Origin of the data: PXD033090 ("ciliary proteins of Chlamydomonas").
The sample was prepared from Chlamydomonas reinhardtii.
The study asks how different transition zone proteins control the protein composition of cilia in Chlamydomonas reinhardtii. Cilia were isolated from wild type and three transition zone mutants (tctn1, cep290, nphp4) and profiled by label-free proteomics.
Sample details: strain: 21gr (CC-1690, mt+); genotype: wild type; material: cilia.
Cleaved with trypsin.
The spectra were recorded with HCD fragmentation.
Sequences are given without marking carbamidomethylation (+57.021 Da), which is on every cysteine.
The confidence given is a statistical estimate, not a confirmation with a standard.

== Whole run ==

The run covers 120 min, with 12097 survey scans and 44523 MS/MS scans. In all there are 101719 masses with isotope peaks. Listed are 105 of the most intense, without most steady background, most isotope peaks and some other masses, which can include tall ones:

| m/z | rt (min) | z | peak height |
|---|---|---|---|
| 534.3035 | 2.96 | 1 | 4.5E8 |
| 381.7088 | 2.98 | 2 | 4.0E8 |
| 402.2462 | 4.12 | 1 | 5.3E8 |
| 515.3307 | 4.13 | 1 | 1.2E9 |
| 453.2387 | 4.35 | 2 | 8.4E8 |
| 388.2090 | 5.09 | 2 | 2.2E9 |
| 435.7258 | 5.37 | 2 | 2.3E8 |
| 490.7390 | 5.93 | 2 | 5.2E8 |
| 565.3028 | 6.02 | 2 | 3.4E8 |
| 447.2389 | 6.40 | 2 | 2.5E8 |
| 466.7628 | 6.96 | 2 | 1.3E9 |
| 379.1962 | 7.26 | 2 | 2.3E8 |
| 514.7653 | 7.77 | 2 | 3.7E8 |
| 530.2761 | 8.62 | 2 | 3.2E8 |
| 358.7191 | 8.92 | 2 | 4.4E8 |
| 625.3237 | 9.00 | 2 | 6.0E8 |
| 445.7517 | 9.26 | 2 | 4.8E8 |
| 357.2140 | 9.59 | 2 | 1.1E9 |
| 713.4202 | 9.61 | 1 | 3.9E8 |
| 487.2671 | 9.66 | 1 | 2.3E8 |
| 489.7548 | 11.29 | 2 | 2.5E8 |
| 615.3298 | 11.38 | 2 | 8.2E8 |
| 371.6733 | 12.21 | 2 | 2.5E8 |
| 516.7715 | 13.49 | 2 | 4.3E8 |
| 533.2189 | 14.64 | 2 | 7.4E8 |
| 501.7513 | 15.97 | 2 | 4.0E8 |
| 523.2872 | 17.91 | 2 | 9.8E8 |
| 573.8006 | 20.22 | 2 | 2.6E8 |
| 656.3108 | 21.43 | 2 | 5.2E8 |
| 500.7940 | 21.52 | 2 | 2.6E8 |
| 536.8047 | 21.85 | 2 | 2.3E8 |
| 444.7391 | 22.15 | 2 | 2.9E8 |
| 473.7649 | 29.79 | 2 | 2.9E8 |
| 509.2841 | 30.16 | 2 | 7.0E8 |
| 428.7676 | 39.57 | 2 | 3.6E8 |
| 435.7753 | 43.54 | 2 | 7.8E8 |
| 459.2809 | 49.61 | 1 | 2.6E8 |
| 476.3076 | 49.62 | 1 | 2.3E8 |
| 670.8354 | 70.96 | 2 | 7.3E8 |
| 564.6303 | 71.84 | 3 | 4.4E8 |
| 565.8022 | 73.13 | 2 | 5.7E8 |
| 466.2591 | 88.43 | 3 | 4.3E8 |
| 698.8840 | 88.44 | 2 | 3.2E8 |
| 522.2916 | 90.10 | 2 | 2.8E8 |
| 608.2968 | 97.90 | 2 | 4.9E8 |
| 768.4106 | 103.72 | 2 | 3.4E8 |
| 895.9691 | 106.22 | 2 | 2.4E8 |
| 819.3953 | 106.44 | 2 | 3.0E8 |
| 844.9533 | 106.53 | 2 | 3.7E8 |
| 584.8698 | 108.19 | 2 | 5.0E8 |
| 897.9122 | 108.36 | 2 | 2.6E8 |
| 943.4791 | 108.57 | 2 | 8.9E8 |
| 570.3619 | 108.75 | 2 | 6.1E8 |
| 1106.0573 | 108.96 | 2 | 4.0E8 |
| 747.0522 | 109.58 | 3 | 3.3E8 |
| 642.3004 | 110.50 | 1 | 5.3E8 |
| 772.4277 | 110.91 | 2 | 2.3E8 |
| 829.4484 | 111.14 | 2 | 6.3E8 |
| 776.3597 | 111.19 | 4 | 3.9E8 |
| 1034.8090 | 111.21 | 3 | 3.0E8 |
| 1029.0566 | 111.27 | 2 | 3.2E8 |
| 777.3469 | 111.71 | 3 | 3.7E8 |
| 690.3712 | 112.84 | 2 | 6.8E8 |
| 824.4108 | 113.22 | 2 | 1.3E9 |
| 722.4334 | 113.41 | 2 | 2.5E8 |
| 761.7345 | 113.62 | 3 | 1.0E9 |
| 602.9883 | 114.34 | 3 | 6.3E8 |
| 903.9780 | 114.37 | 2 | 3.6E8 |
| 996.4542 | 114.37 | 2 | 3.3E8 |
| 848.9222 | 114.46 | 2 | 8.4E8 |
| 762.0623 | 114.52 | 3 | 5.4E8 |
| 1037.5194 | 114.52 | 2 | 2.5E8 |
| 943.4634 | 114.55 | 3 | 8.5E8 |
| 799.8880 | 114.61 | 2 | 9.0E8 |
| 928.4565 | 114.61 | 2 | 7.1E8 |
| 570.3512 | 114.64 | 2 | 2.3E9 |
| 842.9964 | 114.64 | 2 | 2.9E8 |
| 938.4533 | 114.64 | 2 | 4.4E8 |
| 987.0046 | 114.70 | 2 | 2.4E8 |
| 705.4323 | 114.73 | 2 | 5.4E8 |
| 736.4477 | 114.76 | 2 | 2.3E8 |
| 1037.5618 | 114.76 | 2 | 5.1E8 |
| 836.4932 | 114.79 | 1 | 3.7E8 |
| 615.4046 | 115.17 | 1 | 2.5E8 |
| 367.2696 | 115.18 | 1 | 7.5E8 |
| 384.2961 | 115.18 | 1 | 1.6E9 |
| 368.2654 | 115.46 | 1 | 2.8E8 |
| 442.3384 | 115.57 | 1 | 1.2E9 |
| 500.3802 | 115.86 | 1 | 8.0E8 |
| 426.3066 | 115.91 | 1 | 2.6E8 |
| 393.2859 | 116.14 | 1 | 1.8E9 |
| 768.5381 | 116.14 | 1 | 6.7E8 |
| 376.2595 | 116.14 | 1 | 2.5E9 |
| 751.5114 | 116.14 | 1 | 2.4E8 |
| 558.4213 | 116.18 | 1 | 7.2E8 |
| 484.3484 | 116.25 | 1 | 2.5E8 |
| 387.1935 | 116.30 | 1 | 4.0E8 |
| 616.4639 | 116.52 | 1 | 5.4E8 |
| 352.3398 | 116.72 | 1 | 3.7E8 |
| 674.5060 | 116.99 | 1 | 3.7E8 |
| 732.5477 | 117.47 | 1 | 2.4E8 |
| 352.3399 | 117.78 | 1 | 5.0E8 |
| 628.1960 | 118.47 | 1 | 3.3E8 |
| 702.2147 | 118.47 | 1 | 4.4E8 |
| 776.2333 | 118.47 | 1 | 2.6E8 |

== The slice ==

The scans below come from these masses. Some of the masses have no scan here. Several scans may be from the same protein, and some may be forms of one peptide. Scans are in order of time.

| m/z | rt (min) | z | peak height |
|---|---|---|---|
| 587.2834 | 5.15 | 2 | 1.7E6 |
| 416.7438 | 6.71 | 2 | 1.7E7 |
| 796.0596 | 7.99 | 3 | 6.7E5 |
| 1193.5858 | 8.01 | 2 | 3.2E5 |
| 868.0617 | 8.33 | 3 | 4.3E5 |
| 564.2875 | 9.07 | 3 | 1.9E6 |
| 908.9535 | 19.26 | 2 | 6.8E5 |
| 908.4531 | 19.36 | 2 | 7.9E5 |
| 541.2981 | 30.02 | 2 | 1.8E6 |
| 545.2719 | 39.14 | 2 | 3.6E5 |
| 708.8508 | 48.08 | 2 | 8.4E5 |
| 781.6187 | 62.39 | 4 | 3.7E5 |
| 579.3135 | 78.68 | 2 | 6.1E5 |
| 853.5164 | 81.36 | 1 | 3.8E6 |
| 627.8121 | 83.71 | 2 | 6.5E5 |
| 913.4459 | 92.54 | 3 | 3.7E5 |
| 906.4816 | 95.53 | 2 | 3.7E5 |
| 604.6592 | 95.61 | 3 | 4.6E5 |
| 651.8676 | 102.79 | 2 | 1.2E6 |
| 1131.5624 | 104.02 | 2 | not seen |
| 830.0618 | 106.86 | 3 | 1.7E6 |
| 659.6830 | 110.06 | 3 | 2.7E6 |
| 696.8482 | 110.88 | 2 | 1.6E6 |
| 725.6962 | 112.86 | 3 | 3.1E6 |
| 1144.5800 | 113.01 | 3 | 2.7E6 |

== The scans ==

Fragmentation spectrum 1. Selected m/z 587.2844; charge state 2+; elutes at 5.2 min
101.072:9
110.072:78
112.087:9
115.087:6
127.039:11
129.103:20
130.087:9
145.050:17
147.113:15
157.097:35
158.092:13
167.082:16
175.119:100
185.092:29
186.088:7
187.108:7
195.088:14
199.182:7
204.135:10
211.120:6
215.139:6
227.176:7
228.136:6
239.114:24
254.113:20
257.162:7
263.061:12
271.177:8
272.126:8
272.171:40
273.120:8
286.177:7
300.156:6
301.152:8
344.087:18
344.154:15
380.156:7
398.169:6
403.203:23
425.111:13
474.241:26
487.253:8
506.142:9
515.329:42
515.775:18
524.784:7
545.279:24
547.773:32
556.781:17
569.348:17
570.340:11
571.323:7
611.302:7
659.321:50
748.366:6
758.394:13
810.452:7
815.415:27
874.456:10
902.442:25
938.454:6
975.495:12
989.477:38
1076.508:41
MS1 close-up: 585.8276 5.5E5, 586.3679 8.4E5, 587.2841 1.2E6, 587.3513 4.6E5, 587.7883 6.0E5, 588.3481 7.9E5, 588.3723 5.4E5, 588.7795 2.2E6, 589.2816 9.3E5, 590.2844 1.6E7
Potential peptides:
#1 PSSSGVNAAGGGGR (almost certain, 99%)
Fragment annotation:
| m/z | ion |
|---|---|
| 175.119 | y(1) |
| 403.203 | y(5) |
| 474.241 | y(6) |
| 545.279 | y(7) |
| 659.321 | y(8) |
| 758.394 | y(9) |
| 815.415 | y(10) |
| 902.442 | y(11) |
| 989.477 | y(12) |
| 1076.508 | y(13) |
| 185.092 | b(2) |
| 272.126 | b(3) |
| 158.092 | y(1)-NH3 |
| 167.082 | b(2)-H2O |
| 254.113 | b(3)-H2O |
| 398.169 | b(5)-H2O |
| 157.097 | a(2) |
| 186.088 | int. NA |
| 112.087 | R-NH3 immonium |

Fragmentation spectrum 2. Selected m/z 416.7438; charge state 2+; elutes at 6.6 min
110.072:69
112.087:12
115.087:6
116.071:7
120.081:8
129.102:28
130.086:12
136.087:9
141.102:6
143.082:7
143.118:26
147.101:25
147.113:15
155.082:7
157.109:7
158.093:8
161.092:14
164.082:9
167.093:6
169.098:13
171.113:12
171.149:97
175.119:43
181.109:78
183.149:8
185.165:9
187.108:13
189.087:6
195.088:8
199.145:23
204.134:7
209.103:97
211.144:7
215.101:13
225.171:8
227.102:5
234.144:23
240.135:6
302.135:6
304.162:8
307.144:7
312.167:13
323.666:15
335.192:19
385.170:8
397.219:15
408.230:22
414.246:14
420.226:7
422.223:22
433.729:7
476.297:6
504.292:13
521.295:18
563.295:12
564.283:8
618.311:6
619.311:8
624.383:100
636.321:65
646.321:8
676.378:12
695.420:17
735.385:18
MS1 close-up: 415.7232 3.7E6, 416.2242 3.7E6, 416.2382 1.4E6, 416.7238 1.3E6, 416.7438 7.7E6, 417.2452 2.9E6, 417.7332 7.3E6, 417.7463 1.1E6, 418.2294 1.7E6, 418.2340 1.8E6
Potential peptides:
#1 HAPLPAAR (highly likely, 95%)
Fragment annotation:
| m/z | ion |
|---|---|
| 175.119 | y(1) |
| 414.246 | y(4) |
| 624.383 | y(6) |
| 695.420 | y(7) |
| 209.103 | b(2) |
| 157.109 | y(1)-H2O |
| 158.093 | y(1)-NH3 |
| 397.219 | y(4)-NH3 |
| 181.109 | a(2) |
| 408.230 | p-NH3^2+ |
| 240.135 | int. PAA |
| 110.072 | H immonium |
| 112.087 | R-NH3 immonium |

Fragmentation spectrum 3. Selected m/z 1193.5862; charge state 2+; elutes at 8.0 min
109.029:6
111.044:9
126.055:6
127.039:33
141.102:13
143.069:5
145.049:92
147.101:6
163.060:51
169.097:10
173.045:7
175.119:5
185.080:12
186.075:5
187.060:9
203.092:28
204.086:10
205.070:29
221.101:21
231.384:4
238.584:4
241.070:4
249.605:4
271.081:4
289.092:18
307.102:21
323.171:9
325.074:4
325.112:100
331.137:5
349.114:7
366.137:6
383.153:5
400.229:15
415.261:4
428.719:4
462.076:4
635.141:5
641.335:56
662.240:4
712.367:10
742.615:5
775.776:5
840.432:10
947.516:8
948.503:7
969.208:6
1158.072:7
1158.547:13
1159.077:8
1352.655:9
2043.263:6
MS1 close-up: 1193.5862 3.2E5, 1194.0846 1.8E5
Potential peptides:
#1 APPQQQQQQQQQQGAAPGSPQR (highly likely, 90%)
Fragment annotation:
| m/z | ion |
|---|---|
| 175.119 | y(1) |
| 400.229 | y(3) |
| 641.335 | y(6) |
| 712.367 | y(7) |
| 840.432 | y(9) |
| 1352.655 | y(13) |
| 1158.072 | y(21)^2+ |
| 169.097 | b(2) |
| 141.102 | a(2) |

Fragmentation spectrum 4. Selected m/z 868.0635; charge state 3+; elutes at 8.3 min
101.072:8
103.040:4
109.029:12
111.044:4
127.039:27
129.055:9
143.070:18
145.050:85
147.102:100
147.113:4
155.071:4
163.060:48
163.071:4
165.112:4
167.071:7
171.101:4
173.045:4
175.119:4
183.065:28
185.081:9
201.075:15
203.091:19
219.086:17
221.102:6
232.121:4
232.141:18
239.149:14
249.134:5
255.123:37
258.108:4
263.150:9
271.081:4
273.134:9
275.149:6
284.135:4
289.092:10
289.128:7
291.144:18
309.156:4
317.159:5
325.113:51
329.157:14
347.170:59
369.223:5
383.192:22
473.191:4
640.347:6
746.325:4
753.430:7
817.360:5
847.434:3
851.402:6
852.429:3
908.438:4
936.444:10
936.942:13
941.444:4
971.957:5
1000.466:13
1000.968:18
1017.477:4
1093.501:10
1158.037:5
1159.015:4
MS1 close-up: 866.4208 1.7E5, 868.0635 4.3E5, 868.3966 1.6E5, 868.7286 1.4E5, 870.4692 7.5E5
Potential peptides:
#1 ASQEGEGAGGGGASRPGSATVAGGGGGGGDGR via the M+1 peak (highly likely, 90%)
Fragment annotation:
| m/z | ion |
|---|---|
| 175.119 | y(1) |
| 232.141 | y(2) |
| 347.170 | y(3) |
| 746.325 | y(10) |
| 817.360 | y(11) |
| 1017.477 | y(13) |
| 936.444 | y(24)^2+ |
| 971.957 | y(25)^2+ |
| 1000.466 | y(26)^2+ |
| 1093.501 | y(28)^2+ |
| 1158.037 | y(29)^2+ |
| 473.191 | b(5) |
| 329.157 | y(3)-H2O |
| 101.072 | Q immonium |
| 936.942 | y(24)^2+ 13C |
| 1000.968 | y(26)^2+ 13C |

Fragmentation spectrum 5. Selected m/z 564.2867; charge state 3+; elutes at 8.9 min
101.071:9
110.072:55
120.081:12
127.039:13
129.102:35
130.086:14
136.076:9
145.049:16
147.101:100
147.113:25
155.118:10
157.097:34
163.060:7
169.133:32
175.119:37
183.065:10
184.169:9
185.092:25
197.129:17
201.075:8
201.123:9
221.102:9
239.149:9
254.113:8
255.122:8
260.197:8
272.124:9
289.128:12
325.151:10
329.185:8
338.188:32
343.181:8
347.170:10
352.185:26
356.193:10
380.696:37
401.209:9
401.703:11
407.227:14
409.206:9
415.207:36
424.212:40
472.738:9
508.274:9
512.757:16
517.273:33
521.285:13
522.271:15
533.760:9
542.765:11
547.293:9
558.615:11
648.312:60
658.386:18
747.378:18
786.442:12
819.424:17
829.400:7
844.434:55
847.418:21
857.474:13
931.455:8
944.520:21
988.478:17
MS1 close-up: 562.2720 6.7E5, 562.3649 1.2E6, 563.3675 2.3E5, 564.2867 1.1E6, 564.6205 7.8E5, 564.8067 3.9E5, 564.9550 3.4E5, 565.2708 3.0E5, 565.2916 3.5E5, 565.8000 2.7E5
Potential peptides:
#1 RPGPASHGSPVMGSPTR (highly likely, 90%)
Fragment annotation:
| m/z | ion |
|---|---|
| 175.119 | y(1) |
| 517.273 | y(5) |
| 648.312 | y(6) |
| 747.378 | y(7) |
| 844.434 | y(8) |
| 352.185 | b(7)^2+ |
| 380.696 | b(8)^2+ |
| 847.418 | b(9) |
| 424.212 | b(9)^2+ |
| 472.738 | b(10)^2+ |
| 522.271 | b(11)^2+ |
| 356.193 | y(3)-NH3 |
| 343.181 | b(7)-H2O^2+ |
| 829.400 | b(9)-H2O |
| 415.207 | b(9)-H2O^2+ |
| 819.424 | a(9) |
| 558.615 | p-NH3^3+ |
| 169.133 | int. PV-CO |
| 197.129 | int. PV |
| 110.072 | H immonium |
Another precursor seems to contribute: SPSAQAQQAIK, 2+, precursor 564.80. Ions: y(1) 147.113, b(2) 185.092, y(2) 260.197, b(3) 272.124, y(6) 658.386, y(7) 786.442, y(9) 944.520

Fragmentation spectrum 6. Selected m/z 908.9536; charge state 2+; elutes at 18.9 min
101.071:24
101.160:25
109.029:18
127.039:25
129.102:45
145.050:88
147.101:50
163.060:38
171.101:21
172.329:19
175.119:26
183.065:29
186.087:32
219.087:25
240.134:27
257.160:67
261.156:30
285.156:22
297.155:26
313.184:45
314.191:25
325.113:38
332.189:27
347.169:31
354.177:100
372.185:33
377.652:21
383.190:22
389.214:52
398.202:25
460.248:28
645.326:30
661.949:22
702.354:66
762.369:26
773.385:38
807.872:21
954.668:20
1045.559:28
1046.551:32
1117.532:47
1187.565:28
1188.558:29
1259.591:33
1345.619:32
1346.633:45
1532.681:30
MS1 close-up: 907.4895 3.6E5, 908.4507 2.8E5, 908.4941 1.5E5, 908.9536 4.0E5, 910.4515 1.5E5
Potential peptides:
#1 AGGVSVSAAN[Deamidated]TQAGGGAAGAGGK (more likely than not, 65%)
#2 AGGVSVSAANTQ[Deamidated]AGGGAAGAGGK (less likely, 15%)
#3 AGGVSVSAANTQAGGGAAGAGGK via the M+1 peak (less likely, 10%)
Deamidation and a 13C precursor both add about 1 Da.
Fragment annotation under the best match:
| m/z | ion |
|---|---|
| 261.156 | y(3) |
| 332.189 | y(4) |
| 389.214 | y(5) |
| 460.248 | y(6) |
| 645.326 | y(9) |
| 702.354 | y(10) |
| 773.385 | y(11) |
| 1117.532 | y(14) |
| 1188.558 | y(15) |
| 1259.591 | y(16) |
| 1346.633 | y(17) |
| 186.087 | b(3) |
| 285.156 | b(4) |
| 372.185 | b(5) |
| 129.102 | y(1)-H2O |
| 354.177 | b(5)-H2O |
| 101.071 | a(2) |
| 257.160 | a(4) |

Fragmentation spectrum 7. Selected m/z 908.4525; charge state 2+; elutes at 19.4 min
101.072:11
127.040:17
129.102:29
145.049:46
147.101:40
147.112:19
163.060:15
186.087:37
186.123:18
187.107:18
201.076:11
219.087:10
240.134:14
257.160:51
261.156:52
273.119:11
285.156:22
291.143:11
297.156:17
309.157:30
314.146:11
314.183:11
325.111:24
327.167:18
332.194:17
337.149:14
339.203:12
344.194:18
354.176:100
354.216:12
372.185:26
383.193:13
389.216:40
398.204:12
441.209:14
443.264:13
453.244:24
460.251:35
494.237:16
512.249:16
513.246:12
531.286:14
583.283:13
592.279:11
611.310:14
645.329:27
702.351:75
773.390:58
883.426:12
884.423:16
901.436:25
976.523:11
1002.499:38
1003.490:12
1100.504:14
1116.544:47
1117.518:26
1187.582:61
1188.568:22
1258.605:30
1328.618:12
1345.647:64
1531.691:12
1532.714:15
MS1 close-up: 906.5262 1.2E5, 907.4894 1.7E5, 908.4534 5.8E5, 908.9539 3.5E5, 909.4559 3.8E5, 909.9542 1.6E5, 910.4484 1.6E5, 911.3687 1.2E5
Potential peptides:
#1 AGGVSVSAANTQAGGGAAGAGGK (almost certain, 99%)
Fragment annotation:
| m/z | ion |
|---|---|
| 147.112 | y(1) |
| 261.156 | y(3) |
| 332.194 | y(4) |
| 389.216 | y(5) |
| 460.251 | y(6) |
| 531.286 | y(7) |
| 645.329 | y(9) |
| 702.351 | y(10) |
| 773.390 | y(11) |
| 901.436 | y(12) |
| 1002.499 | y(13) |
| 1116.544 | y(14) |
| 1187.582 | y(15) |
| 1258.605 | y(16) |
| 1345.647 | y(17) |
| 186.087 | b(3) |
| 285.156 | b(4) |
| 372.185 | b(5) |
| 129.102 | y(1)-H2O |
| 186.123 | y(2)-H2O |
| 187.107 | y(2)-NH3 |
| 314.183 | y(4)-H2O |
| 884.423 | y(12)-NH3 |
| 1328.618 | y(17)-NH3 |
| 354.176 | b(5)-H2O |
| 453.244 | b(6)-H2O |
| 611.310 | b(8)-H2O |
| 101.072 | a(2) |
| 257.160 | a(4) |
| 344.194 | a(5) |
| 314.146 | int. QAGG |

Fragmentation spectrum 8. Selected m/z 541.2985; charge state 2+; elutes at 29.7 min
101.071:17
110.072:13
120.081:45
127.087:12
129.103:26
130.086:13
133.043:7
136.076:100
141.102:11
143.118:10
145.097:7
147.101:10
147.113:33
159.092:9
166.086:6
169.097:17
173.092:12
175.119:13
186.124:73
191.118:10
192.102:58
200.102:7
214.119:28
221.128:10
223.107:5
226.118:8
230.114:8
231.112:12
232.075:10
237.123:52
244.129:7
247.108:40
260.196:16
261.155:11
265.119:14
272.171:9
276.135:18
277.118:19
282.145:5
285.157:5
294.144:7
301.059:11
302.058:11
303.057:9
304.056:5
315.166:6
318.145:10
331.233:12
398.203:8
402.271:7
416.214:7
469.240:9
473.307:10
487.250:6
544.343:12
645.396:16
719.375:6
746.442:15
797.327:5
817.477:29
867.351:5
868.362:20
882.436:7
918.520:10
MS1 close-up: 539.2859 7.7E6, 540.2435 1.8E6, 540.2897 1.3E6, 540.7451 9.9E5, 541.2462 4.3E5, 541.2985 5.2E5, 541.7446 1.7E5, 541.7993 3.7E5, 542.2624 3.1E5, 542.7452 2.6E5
Potential peptides:
#1 YTATTAAAALK (almost certain, 99%)
Fragment annotation:
| m/z | ion |
|---|---|
| 147.113 | y(1) |
| 260.196 | y(2) |
| 331.233 | y(3) |
| 402.271 | y(4) |
| 473.307 | y(5) |
| 544.343 | y(6) |
| 645.396 | y(7) |
| 746.442 | y(8) |
| 817.477 | y(9) |
| 918.520 | y(10) |
| 265.119 | b(2) |
| 129.103 | y(1)-H2O |
| 130.086 | y(1)-NH3 |
| 247.108 | b(2)-H2O |
| 318.145 | b(3)-H2O |
| 237.123 | a(2) |
| 214.119 | int. AAA |
| 226.118 | int. TAA-H2O |
| 244.129 | int. TAA |
| 285.157 | int. AAAA |
| 315.166 | int. TAAA |
| 136.076 | Y immonium |

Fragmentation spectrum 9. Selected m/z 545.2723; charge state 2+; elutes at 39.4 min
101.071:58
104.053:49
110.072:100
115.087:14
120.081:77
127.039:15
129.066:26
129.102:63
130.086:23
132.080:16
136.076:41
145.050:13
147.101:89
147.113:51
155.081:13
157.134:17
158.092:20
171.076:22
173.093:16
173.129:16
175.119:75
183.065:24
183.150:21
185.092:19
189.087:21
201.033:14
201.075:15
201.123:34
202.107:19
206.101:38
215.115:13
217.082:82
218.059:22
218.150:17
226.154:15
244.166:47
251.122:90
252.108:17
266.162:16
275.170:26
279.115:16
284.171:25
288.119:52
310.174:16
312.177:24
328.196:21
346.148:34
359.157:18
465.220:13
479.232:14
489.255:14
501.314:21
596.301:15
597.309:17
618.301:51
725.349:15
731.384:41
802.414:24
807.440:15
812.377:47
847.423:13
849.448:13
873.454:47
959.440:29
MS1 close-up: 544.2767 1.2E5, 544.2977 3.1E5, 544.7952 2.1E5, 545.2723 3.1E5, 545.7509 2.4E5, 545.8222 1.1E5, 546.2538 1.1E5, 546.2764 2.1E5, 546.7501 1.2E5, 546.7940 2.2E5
Potential peptides:
#1 TDAAIEQWR (almost certain, 99%)
Fragment annotation:
| m/z | ion |
|---|---|
| 175.119 | y(1) |
| 489.255 | y(3) |
| 618.301 | y(4) |
| 731.384 | y(5) |
| 802.414 | y(6) |
| 873.454 | y(7) |
| 217.082 | b(2) |
| 288.119 | b(3) |
| 359.157 | b(4) |
| 158.092 | y(1)-NH3 |
| 189.087 | a(2) |
| 101.071 | Q immonium |

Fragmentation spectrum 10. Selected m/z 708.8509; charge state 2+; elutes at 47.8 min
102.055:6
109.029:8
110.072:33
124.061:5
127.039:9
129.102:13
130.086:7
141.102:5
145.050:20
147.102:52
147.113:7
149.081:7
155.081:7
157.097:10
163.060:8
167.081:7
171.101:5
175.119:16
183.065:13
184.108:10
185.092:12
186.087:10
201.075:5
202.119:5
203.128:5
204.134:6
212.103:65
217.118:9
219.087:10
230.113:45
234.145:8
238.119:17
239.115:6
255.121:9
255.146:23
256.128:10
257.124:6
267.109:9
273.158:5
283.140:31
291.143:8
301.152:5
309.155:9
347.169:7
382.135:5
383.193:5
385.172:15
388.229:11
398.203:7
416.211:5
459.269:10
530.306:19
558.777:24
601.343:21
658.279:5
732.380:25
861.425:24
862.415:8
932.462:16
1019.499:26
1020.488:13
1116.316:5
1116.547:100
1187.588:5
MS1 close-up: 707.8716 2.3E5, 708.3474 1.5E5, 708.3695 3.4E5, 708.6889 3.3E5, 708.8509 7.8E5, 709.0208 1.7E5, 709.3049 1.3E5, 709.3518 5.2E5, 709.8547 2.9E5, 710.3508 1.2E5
Potential peptides:
#1 AGTAPSAEMAAAAAAR (almost certain, 99%)
Fragment annotation:
| m/z | ion |
|---|---|
| 175.119 | y(1) |
| 388.229 | y(4) |
| 459.269 | y(5) |
| 530.306 | y(6) |
| 601.343 | y(7) |
| 732.380 | y(8) |
| 861.425 | y(9) |
| 932.462 | y(10) |
| 1019.499 | y(11) |
| 1116.547 | y(12) |
| 558.777 | y(12)^2+ |
| 1187.588 | y(13) |
| 230.113 | b(3) |
| 301.152 | b(4) |
| 398.203 | b(5) |
| 212.103 | b(3)-H2O |
| 283.140 | b(4)-H2O |
| 202.119 | a(3) |
| 273.158 | a(4) |
| 157.097 | int. PS-CO |
| 167.081 | int. PS-H2O |
| 185.092 | int. PS |
| 238.119 | int. APS-H2O |
| 256.128 | int. APS |
| 385.172 | int. PSAE |
| 102.055 | E immonium |

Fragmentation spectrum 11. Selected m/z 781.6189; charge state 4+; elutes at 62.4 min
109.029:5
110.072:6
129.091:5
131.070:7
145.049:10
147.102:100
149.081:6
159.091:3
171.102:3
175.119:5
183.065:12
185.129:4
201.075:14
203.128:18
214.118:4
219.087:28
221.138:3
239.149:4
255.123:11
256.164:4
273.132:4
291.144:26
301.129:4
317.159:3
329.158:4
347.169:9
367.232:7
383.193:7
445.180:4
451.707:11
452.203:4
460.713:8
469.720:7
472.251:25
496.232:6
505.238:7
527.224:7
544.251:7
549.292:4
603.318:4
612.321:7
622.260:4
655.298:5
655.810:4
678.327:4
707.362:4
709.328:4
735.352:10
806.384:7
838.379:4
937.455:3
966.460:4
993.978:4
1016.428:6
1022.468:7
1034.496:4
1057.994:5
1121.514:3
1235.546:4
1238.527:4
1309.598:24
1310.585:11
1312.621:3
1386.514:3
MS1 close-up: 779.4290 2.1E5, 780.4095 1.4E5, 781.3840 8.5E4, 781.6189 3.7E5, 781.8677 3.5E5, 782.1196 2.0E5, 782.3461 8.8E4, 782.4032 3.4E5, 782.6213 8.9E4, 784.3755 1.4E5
Potential peptides:
#1 EGGPRPDQTAAGGGGGAGAHLPPVGEDQDPAER (highly likely, 90%)
Fragment annotation:
| m/z | ion |
|---|---|
| 175.119 | y(1) |
| 472.251 | y(4) |
| 1016.428 | y(9) |
| 1309.598 | y(12) |
| 655.298 | y(12)^2+ |
| 1022.468 | y(22)^2+ |
| 1057.994 | y(23)^2+ |
| 709.328 | b(7) |
| 469.720 | b(9)^2+ |
| 505.238 | b(10)^2+ |
| 460.713 | b(9)-H2O^2+ |
| 496.232 | b(10)-H2O^2+ |
| 383.193 | int. PVGE |
| 110.072 | H immonium |

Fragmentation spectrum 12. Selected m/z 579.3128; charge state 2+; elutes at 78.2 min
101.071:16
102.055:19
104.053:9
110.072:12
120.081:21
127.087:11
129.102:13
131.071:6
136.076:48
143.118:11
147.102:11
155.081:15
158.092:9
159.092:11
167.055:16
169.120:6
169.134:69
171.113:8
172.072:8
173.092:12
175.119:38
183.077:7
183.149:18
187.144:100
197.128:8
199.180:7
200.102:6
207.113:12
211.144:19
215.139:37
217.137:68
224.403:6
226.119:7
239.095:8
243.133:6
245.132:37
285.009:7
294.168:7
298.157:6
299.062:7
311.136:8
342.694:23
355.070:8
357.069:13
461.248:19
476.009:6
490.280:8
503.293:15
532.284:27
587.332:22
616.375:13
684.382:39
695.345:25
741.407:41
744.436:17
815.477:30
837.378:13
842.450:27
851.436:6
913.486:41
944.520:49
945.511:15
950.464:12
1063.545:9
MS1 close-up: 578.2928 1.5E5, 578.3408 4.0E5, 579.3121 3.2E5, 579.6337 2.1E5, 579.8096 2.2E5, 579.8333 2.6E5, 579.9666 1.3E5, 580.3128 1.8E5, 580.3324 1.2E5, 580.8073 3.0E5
Potential peptides:
#1 LMATGPPPFAR (almost certain, 99%)
Fragment annotation:
| m/z | ion |
|---|---|
| 175.119 | y(1) |
| 490.280 | y(4) |
| 587.332 | y(5) |
| 294.168 | y(5)^2+ |
| 684.382 | y(6) |
| 342.694 | y(6)^2+ |
| 741.407 | y(7) |
| 842.450 | y(8) |
| 913.486 | y(9) |
| 245.132 | b(2) |
| 158.092 | y(1)-NH3 |
| 298.157 | b(3)-H2O |
| 217.137 | a(2) |
| 104.053 | M immonium |
| 120.081 | F immonium |
Another precursor seems to contribute: TLEAQLQSLR, 2+, precursor 579.83. Ions: b(2) 215.139, y(4) 503.293, y(5) 616.375, y(6) 744.436, y(7) 815.477, y(8) 944.520

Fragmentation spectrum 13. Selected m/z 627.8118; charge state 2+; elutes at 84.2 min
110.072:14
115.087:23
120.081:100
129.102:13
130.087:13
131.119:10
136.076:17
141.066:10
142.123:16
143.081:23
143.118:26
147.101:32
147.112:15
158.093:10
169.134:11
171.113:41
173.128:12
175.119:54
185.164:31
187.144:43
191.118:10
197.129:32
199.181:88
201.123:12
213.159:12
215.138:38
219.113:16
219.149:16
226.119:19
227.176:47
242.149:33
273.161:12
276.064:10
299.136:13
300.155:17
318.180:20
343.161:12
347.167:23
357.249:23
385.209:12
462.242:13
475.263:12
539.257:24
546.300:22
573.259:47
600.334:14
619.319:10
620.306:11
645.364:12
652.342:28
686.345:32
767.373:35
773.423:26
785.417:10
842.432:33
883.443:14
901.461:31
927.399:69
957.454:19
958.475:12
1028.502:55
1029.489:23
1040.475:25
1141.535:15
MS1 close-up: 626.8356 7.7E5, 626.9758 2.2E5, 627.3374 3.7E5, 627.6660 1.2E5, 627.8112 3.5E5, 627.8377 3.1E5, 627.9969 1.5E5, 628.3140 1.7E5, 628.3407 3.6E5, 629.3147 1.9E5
Potential peptides:
#1 LTICDLSYNR (almost certain, 99%)
Fragment annotation:
| m/z | ion |
|---|---|
| 175.119 | y(1) |
| 539.257 | y(4) |
| 652.342 | y(5) |
| 767.373 | y(6) |
| 927.399 | y(7) |
| 1040.475 | y(8) |
| 1141.535 | y(9) |
| 215.138 | b(2) |
| 158.093 | y(1)-NH3 |
| 197.129 | b(2)-H2O |
| 187.144 | a(2) |
| 136.076 | Y immonium |

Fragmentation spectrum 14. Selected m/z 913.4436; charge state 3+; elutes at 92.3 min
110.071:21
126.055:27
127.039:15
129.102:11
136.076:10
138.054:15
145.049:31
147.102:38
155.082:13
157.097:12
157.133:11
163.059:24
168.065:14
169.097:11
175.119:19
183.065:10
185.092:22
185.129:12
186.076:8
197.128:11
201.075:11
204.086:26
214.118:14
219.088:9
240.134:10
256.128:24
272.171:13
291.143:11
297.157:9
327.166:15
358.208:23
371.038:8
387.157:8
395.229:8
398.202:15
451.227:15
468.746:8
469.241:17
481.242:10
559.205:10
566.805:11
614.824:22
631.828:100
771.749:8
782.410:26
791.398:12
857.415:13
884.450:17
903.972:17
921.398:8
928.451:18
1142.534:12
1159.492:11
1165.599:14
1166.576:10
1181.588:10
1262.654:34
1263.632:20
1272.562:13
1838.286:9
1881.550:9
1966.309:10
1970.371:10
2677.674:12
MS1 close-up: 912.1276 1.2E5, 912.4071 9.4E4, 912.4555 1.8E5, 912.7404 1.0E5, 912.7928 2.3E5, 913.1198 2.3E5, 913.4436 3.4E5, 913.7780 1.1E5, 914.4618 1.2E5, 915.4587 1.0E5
Potential peptides:
#1 SPAAAALLEEQEQEQDVAGAHTGSATR via the M+1 peak (highly likely, 90%)
Fragment annotation:
| m/z | ion |
|---|---|
| 175.119 | y(1) |
| 857.415 | y(9) |
| 928.451 | y(10) |
| 185.092 | b(2) |
| 256.128 | b(3) |
| 327.166 | b(4) |
| 398.202 | b(5) |
| 469.241 | b(6) |
| 451.227 | b(6)-H2O |
| 157.097 | a(2) |
| 110.071 | H immonium |

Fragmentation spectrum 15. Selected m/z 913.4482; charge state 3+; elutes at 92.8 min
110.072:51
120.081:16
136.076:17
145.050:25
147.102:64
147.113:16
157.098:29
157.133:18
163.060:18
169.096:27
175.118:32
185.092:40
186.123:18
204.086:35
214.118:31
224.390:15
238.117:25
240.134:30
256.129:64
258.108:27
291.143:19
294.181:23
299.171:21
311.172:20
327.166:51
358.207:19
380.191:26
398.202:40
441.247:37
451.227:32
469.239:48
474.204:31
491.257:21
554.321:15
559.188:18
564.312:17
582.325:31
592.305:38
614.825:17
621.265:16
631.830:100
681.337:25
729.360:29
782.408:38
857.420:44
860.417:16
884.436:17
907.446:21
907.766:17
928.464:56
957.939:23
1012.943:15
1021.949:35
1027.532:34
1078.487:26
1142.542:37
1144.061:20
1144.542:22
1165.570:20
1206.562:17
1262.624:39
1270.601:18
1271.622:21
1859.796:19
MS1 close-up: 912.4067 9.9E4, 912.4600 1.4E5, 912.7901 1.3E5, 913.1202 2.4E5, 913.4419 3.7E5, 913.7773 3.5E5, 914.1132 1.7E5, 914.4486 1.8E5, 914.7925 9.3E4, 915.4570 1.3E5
Potential peptides:
#1 SPAAAALLEEQEQEQDVAGAHTGSATR via the M+1 peak (highly likely, 90%)
Fragment annotation:
| m/z | ion |
|---|---|
| 175.118 | y(1) |
| 491.257 | y(5) |
| 592.305 | y(6) |
| 729.360 | y(7) |
| 857.420 | y(9) |
| 928.464 | y(10) |
| 1027.532 | y(11) |
| 1142.542 | y(12) |
| 1270.601 | y(13) |
| 1021.949 | y(19)^2+ |
| 1078.487 | y(20)^2+ |
| 185.092 | b(2) |
| 256.129 | b(3) |
| 327.166 | b(4) |
| 398.202 | b(5) |
| 469.239 | b(6) |
| 582.325 | b(7) |
| 1012.943 | y(19)-H2O^2+ |
| 238.117 | b(3)-H2O |
| 380.191 | b(5)-H2O |
| 451.227 | b(6)-H2O |
| 564.312 | b(7)-H2O |
| 157.098 | a(2) |
| 299.171 | a(4) |
| 441.247 | a(6) |
| 169.096 | int. PA |
| 214.118 | int. AAA |
| 240.134 | int. PAA |
| 258.108 | int. EQ |
| 311.172 | int. PAAA |
| 110.072 | H immonium |

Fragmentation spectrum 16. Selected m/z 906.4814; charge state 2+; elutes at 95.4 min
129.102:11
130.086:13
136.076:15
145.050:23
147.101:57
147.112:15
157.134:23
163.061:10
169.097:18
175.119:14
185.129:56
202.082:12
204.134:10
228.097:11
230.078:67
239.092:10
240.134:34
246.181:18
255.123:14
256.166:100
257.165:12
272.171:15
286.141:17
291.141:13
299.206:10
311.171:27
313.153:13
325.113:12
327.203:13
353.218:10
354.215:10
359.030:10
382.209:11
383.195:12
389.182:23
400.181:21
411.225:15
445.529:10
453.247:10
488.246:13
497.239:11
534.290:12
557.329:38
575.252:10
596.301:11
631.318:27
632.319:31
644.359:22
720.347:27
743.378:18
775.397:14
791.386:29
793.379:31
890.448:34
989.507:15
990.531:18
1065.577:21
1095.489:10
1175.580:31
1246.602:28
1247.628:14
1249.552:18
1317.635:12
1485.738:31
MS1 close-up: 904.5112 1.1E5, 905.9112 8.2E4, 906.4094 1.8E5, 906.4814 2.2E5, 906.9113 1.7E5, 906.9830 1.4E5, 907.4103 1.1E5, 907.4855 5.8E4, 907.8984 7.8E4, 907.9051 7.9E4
Potential peptides:
#1 ALAAPAAAGEVVAGEASTAGK (almost certain, 99%)
Fragment annotation:
| m/z | ion |
|---|---|
| 147.112 | y(1) |
| 204.134 | y(2) |
| 534.290 | y(6) |
| 720.347 | y(8) |
| 791.386 | y(9) |
| 890.448 | y(10) |
| 989.507 | y(11) |
| 1175.580 | y(13) |
| 1485.738 | y(17) |
| 743.378 | y(17)^2+ |
| 185.129 | b(2) |
| 256.166 | b(3) |
| 327.203 | b(4) |
| 129.102 | y(1)-H2O |
| 130.086 | y(1)-NH3 |
| 157.134 | a(2) |
| 299.206 | a(4) |
| 240.134 | int. AAP |
| 311.171 | int. AAPA |
| 353.218 | int. LAAP |
Another precursor seems to contribute: DNLGYTDEEMSPVDVK, 2+, precursor 906.41. Ions: b(2) 230.078, y(2) 246.181, b(4) 400.181, y(5) 557.329, y(6) 644.359, y(7) 775.397, y(11) 1249.552

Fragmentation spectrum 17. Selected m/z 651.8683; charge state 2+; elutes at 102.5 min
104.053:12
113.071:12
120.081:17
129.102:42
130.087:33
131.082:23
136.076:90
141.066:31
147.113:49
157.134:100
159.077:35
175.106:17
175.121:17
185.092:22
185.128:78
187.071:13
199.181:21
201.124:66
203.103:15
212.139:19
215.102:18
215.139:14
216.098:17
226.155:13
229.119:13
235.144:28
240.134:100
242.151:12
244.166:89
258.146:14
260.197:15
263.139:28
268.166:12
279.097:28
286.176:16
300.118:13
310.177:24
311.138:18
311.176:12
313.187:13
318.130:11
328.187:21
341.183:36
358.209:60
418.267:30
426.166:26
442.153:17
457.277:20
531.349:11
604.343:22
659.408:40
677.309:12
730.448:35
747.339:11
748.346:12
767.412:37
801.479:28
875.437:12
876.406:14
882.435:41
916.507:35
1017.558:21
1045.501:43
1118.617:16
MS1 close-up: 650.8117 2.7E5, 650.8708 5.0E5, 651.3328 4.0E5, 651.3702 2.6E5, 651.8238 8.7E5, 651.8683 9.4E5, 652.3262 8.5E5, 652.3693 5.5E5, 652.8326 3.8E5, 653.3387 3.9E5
Potential peptides:
#1 ALTTDAAGAISALK (almost certain, 99%)
Fragment annotation:
| m/z | ion |
|---|---|
| 147.113 | y(1) |
| 260.197 | y(2) |
| 418.267 | y(4) |
| 531.349 | y(5) |
| 659.408 | y(7) |
| 730.448 | y(8) |
| 801.479 | y(9) |
| 916.507 | y(10) |
| 1017.558 | y(11) |
| 1118.617 | y(12) |
| 185.128 | b(2) |
| 286.176 | b(3) |
| 129.102 | y(1)-H2O |
| 130.087 | y(1)-NH3 |
| 268.166 | b(3)-H2O |
| 157.134 | a(2) |
| 242.151 | int. GAI |
| 300.118 | int. TTD-H2O |
| 313.187 | int. AGAI |
| 318.130 | int. TTD |
Another precursor seems to contribute: GTVYDYFVNPK, 2+, precursor 651.82. Ions: b(2) 159.077, y(2) 244.166, b(3) 258.146, y(3) 358.209, y(4) 457.277, y(5) 604.343, y(6) 767.412, y(7) 882.435, y(8) 1045.501

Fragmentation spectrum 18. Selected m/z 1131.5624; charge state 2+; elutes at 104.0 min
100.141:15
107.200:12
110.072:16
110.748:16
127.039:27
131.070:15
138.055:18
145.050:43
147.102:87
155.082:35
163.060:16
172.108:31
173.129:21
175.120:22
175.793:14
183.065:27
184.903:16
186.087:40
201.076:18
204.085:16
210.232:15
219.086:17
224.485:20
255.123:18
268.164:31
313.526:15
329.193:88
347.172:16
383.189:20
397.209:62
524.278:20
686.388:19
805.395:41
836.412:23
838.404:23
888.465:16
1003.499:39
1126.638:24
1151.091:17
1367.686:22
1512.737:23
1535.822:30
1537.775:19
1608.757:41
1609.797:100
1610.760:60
Potential peptides:
#1 GGAAPGLEPGSPAGSGQ[Deamidated]WGAAGVPGR (less likely, 30%)
#2 GGAAPGLEPGSPAGSGQWGAAGVPGR via the M+1 peak (less likely, 15%)
#3 something else (about even, 55%)
Deamidation and a 13C precursor both add about 1 Da.
Fragment annotation under the best match:
| m/z | ion |
|---|---|
| 175.120 | y(1) |
| 329.193 | y(3) |
| 1512.737 | y(17) |
| 1609.797 | y(18) |
| 805.395 | y(18)^2+ |
| 1003.499 | y(22)^2+ |
| 186.087 | b(3) |
| 524.278 | b(7) |
| 397.209 | int. PGLE |

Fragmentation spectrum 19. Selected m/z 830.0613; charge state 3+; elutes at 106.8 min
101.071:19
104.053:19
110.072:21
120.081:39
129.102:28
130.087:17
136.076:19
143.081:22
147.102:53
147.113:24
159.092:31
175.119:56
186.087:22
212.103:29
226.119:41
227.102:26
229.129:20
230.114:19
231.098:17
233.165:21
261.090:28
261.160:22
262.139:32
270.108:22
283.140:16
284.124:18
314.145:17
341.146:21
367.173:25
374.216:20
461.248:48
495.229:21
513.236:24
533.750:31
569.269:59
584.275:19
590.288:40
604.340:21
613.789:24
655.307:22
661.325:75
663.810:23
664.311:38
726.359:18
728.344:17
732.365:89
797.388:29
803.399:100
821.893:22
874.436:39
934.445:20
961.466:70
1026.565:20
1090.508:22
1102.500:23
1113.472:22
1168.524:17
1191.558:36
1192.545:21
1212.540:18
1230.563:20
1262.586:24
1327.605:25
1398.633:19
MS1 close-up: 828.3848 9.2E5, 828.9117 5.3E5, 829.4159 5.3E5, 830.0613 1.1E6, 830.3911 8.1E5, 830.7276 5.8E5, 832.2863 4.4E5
Potential peptides:
#1 GAGAGAGAAAAAAESAAATESAAAAESQAR (almost certain, 99%)
Fragment annotation:
| m/z | ion |
|---|---|
| 175.119 | y(1) |
| 374.216 | y(3) |
| 461.248 | y(4) |
| 590.288 | y(5) |
| 661.325 | y(6) |
| 732.365 | y(7) |
| 803.399 | y(8) |
| 874.436 | y(9) |
| 961.466 | y(10) |
| 1090.508 | y(11) |
| 1191.558 | y(12) |
| 1262.586 | y(13) |
| 186.087 | b(3) |
| 314.145 | b(5) |
| 513.236 | b(8) |
| 584.275 | b(9) |
| 655.307 | b(10) |
| 726.359 | b(11) |
| 797.388 | b(12) |
| 1398.633 | b(19) |
| 229.129 | y(2)-NH3 |
| 367.173 | b(6)-H2O |
| 495.229 | b(8)-H2O |
| 101.071 | a(2) |
| 143.081 | int. AA |
| 212.103 | int. SAA-H2O |
| 230.114 | int. SAA |
| 231.098 | int. TE |

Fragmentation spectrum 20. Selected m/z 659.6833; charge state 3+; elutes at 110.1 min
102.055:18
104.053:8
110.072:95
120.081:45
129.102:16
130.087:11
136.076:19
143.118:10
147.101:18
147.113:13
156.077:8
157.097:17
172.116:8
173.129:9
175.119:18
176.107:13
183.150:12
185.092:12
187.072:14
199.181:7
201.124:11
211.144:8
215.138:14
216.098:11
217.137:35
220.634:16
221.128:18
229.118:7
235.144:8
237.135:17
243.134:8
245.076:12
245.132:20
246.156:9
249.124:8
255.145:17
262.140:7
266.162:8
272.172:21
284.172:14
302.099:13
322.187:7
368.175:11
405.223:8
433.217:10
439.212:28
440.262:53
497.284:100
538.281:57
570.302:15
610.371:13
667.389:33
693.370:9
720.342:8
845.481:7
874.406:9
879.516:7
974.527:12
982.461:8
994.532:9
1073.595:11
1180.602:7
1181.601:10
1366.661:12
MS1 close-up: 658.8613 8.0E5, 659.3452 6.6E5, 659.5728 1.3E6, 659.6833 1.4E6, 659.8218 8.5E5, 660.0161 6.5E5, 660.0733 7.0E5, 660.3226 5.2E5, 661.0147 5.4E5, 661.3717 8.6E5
Potential peptides:
#1 FTLAHPLVDADEGLGPAPR via the M+1 peak (almost certain, 99%)
Fragment annotation:
| m/z | ion |
|---|---|
| 175.119 | y(1) |
| 272.172 | y(2) |
| 440.262 | y(4) |
| 220.634 | y(4)^2+ |
| 497.284 | y(5) |
| 610.371 | y(6) |
| 667.389 | y(7) |
| 249.124 | b(2) |
| 570.302 | b(5) |
| 879.516 | b(8) |
| 994.532 | b(9) |
| 1180.602 | b(11) |
| 1366.661 | b(13) |
| 255.145 | y(2)-NH3 |
| 221.128 | a(2) |
| 183.150 | int. PL-CO |
| 187.072 | int. DA |
| 211.144 | int. PL |
| 215.138 | int. TL |
| 245.076 | int. DE |
| 302.099 | int. DAD |
| 322.187 | int. LAH |
| 102.055 | E immonium |
| 110.072 | H immonium |
| 120.081 | F immonium |
| 1181.601 | b(11) 13C |

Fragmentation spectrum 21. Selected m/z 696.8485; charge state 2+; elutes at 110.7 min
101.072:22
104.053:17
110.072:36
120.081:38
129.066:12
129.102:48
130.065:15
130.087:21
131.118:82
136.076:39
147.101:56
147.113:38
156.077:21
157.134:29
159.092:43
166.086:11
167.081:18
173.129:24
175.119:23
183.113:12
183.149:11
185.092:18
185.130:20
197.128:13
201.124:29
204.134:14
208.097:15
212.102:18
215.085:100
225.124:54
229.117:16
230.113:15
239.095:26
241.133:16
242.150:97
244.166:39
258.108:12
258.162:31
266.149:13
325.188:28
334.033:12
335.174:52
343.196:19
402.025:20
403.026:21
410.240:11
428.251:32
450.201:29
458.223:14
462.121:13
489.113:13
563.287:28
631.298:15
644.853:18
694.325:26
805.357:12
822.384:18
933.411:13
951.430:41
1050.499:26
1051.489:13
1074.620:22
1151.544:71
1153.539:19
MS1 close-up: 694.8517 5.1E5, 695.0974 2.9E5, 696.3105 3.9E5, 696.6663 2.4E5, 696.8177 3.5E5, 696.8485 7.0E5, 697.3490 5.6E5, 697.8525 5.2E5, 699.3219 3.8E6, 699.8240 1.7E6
Potential peptides:
#1 IQTVEQMLDGMK (almost certain, 99%)
Fragment annotation:
| m/z | ion |
|---|---|
| 147.113 | y(1) |
| 335.174 | y(3) |
| 450.201 | y(4) |
| 563.287 | y(5) |
| 694.325 | y(6) |
| 822.384 | y(7) |
| 951.430 | y(8) |
| 1050.499 | y(9) |
| 1151.544 | y(10) |
| 242.150 | b(2) |
| 343.196 | b(3) |
| 129.102 | y(1)-H2O |
| 130.087 | y(1)-NH3 |
| 805.357 | y(7)-NH3 |
| 933.411 | y(8)-H2O |
| 631.298 | y(11)-H2O^2+ |
| 225.124 | b(2)-NH3 |
| 325.188 | b(3)-H2O |
| 458.223 | int. QTVE |
| 101.072 | Q immonium |
| 104.053 | M immonium |

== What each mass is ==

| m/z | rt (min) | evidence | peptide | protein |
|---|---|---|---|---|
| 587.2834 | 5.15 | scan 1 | PSSSGVNAAGGGGR | Uncharacterized protein (A0A2K3CWI5) |
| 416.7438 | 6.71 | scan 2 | HAPLPAAR | Uncharacterized protein (A0A2K3CWI5) |
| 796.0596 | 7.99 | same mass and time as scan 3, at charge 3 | APPQQQQQQQQQQGAAPGSPQR | Uncharacterized protein (A0A2K3CWI5) |
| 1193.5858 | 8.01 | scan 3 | APPQQQQQQQQQQGAAPGSPQR | Uncharacterized protein (A0A2K3CWI5) |
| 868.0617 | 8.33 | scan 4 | ASQEGEGAGGGGASRPGSATVAGGGGGGGDGR via the M+1 peak | Uncharacterized protein (A0A2K3CWI5) |
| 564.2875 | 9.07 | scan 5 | RPGPASHGSPVMGSPTR | Uncharacterized protein (A0A2K3CWI5) |
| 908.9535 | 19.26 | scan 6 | AGGVSVSAAN[Deamidated]TQAGGGAAGAGGK (uncertain) | Uncharacterized protein (A0A2K3CWI5) |
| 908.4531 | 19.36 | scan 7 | AGGVSVSAANTQAGGGAAGAGGK | Uncharacterized protein (A0A2K3CWI5) |
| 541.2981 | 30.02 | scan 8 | YTATTAAAALK | Uncharacterized protein (A0A2K3CWI5) |
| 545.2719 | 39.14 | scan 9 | TDAAIEQWR | Uncharacterized protein (A0A2K3CWI5) |
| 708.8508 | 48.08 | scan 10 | AGTAPSAEMAAAAAAR | Uncharacterized protein (A0A2K3CWI5) |
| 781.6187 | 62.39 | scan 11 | EGGPRPDQTAAGGGGGAGAHLPPVGEDQDPAER | Uncharacterized protein (A0A2K3CWI5) |
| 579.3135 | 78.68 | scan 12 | LMATGPPPFAR | Uncharacterized protein (A0A2K3CWI5) |
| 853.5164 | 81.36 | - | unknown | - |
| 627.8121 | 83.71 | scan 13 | LTICDLSYNR | Uncharacterized protein (A0A2K3CWI5) |
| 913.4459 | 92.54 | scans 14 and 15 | SPAAAALLEEQEQEQDVAGAHTGSATR via the M+1 peak | Uncharacterized protein (A0A2K3CWI5) |
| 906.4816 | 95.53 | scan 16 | ALAAPAAAGEVVAGEASTAGK | Uncharacterized protein (A0A2K3CWI5) |
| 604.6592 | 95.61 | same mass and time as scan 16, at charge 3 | ALAAPAAAGEVVAGEASTAGK | Uncharacterized protein (A0A2K3CWI5) |
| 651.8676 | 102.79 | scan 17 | ALTTDAAGAISALK | Uncharacterized protein (A0A2K3CWI5) |
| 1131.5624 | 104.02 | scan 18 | GGAAPGLEPGSPAGSGQ[Deamidated]WGAAGVPGR (only a guess) | Uncharacterized protein (A0A2K3CWI5), if the peptide is right |
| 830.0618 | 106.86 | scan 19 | GAGAGAGAAAAAAESAAATESAAAAESQAR | Uncharacterized protein (A0A2K3CWI5) |
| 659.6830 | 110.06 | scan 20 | FTLAHPLVDADEGLGPAPR via the M+1 peak | Uncharacterized protein (A0A2K3CWI5) |
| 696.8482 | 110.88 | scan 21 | IQTVEQMLDGMK | Uncharacterized protein (A0A2K3CWI5) |
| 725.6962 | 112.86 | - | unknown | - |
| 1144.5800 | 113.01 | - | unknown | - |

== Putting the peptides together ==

- Scans 1, 2, 3, 4, 5, 6, 7, 8, 9, 10, 11, 12, 13, 14, 15, 16, 17, 19, 20 and 21: 18 peptides of Uncharacterized protein (CHLRE_15g636600v5, A0A2K3CWI5). These scans cover residues 26-58, 95-124, 138-185, 306-337, 353-366, 419-442, 620-636, 874-884, 1330-1339, 2168-2176, 2290-2333, 2372-2383, 2590-2611 and 2614-2636 of its 2652 residues. Scan 18 may belong here too.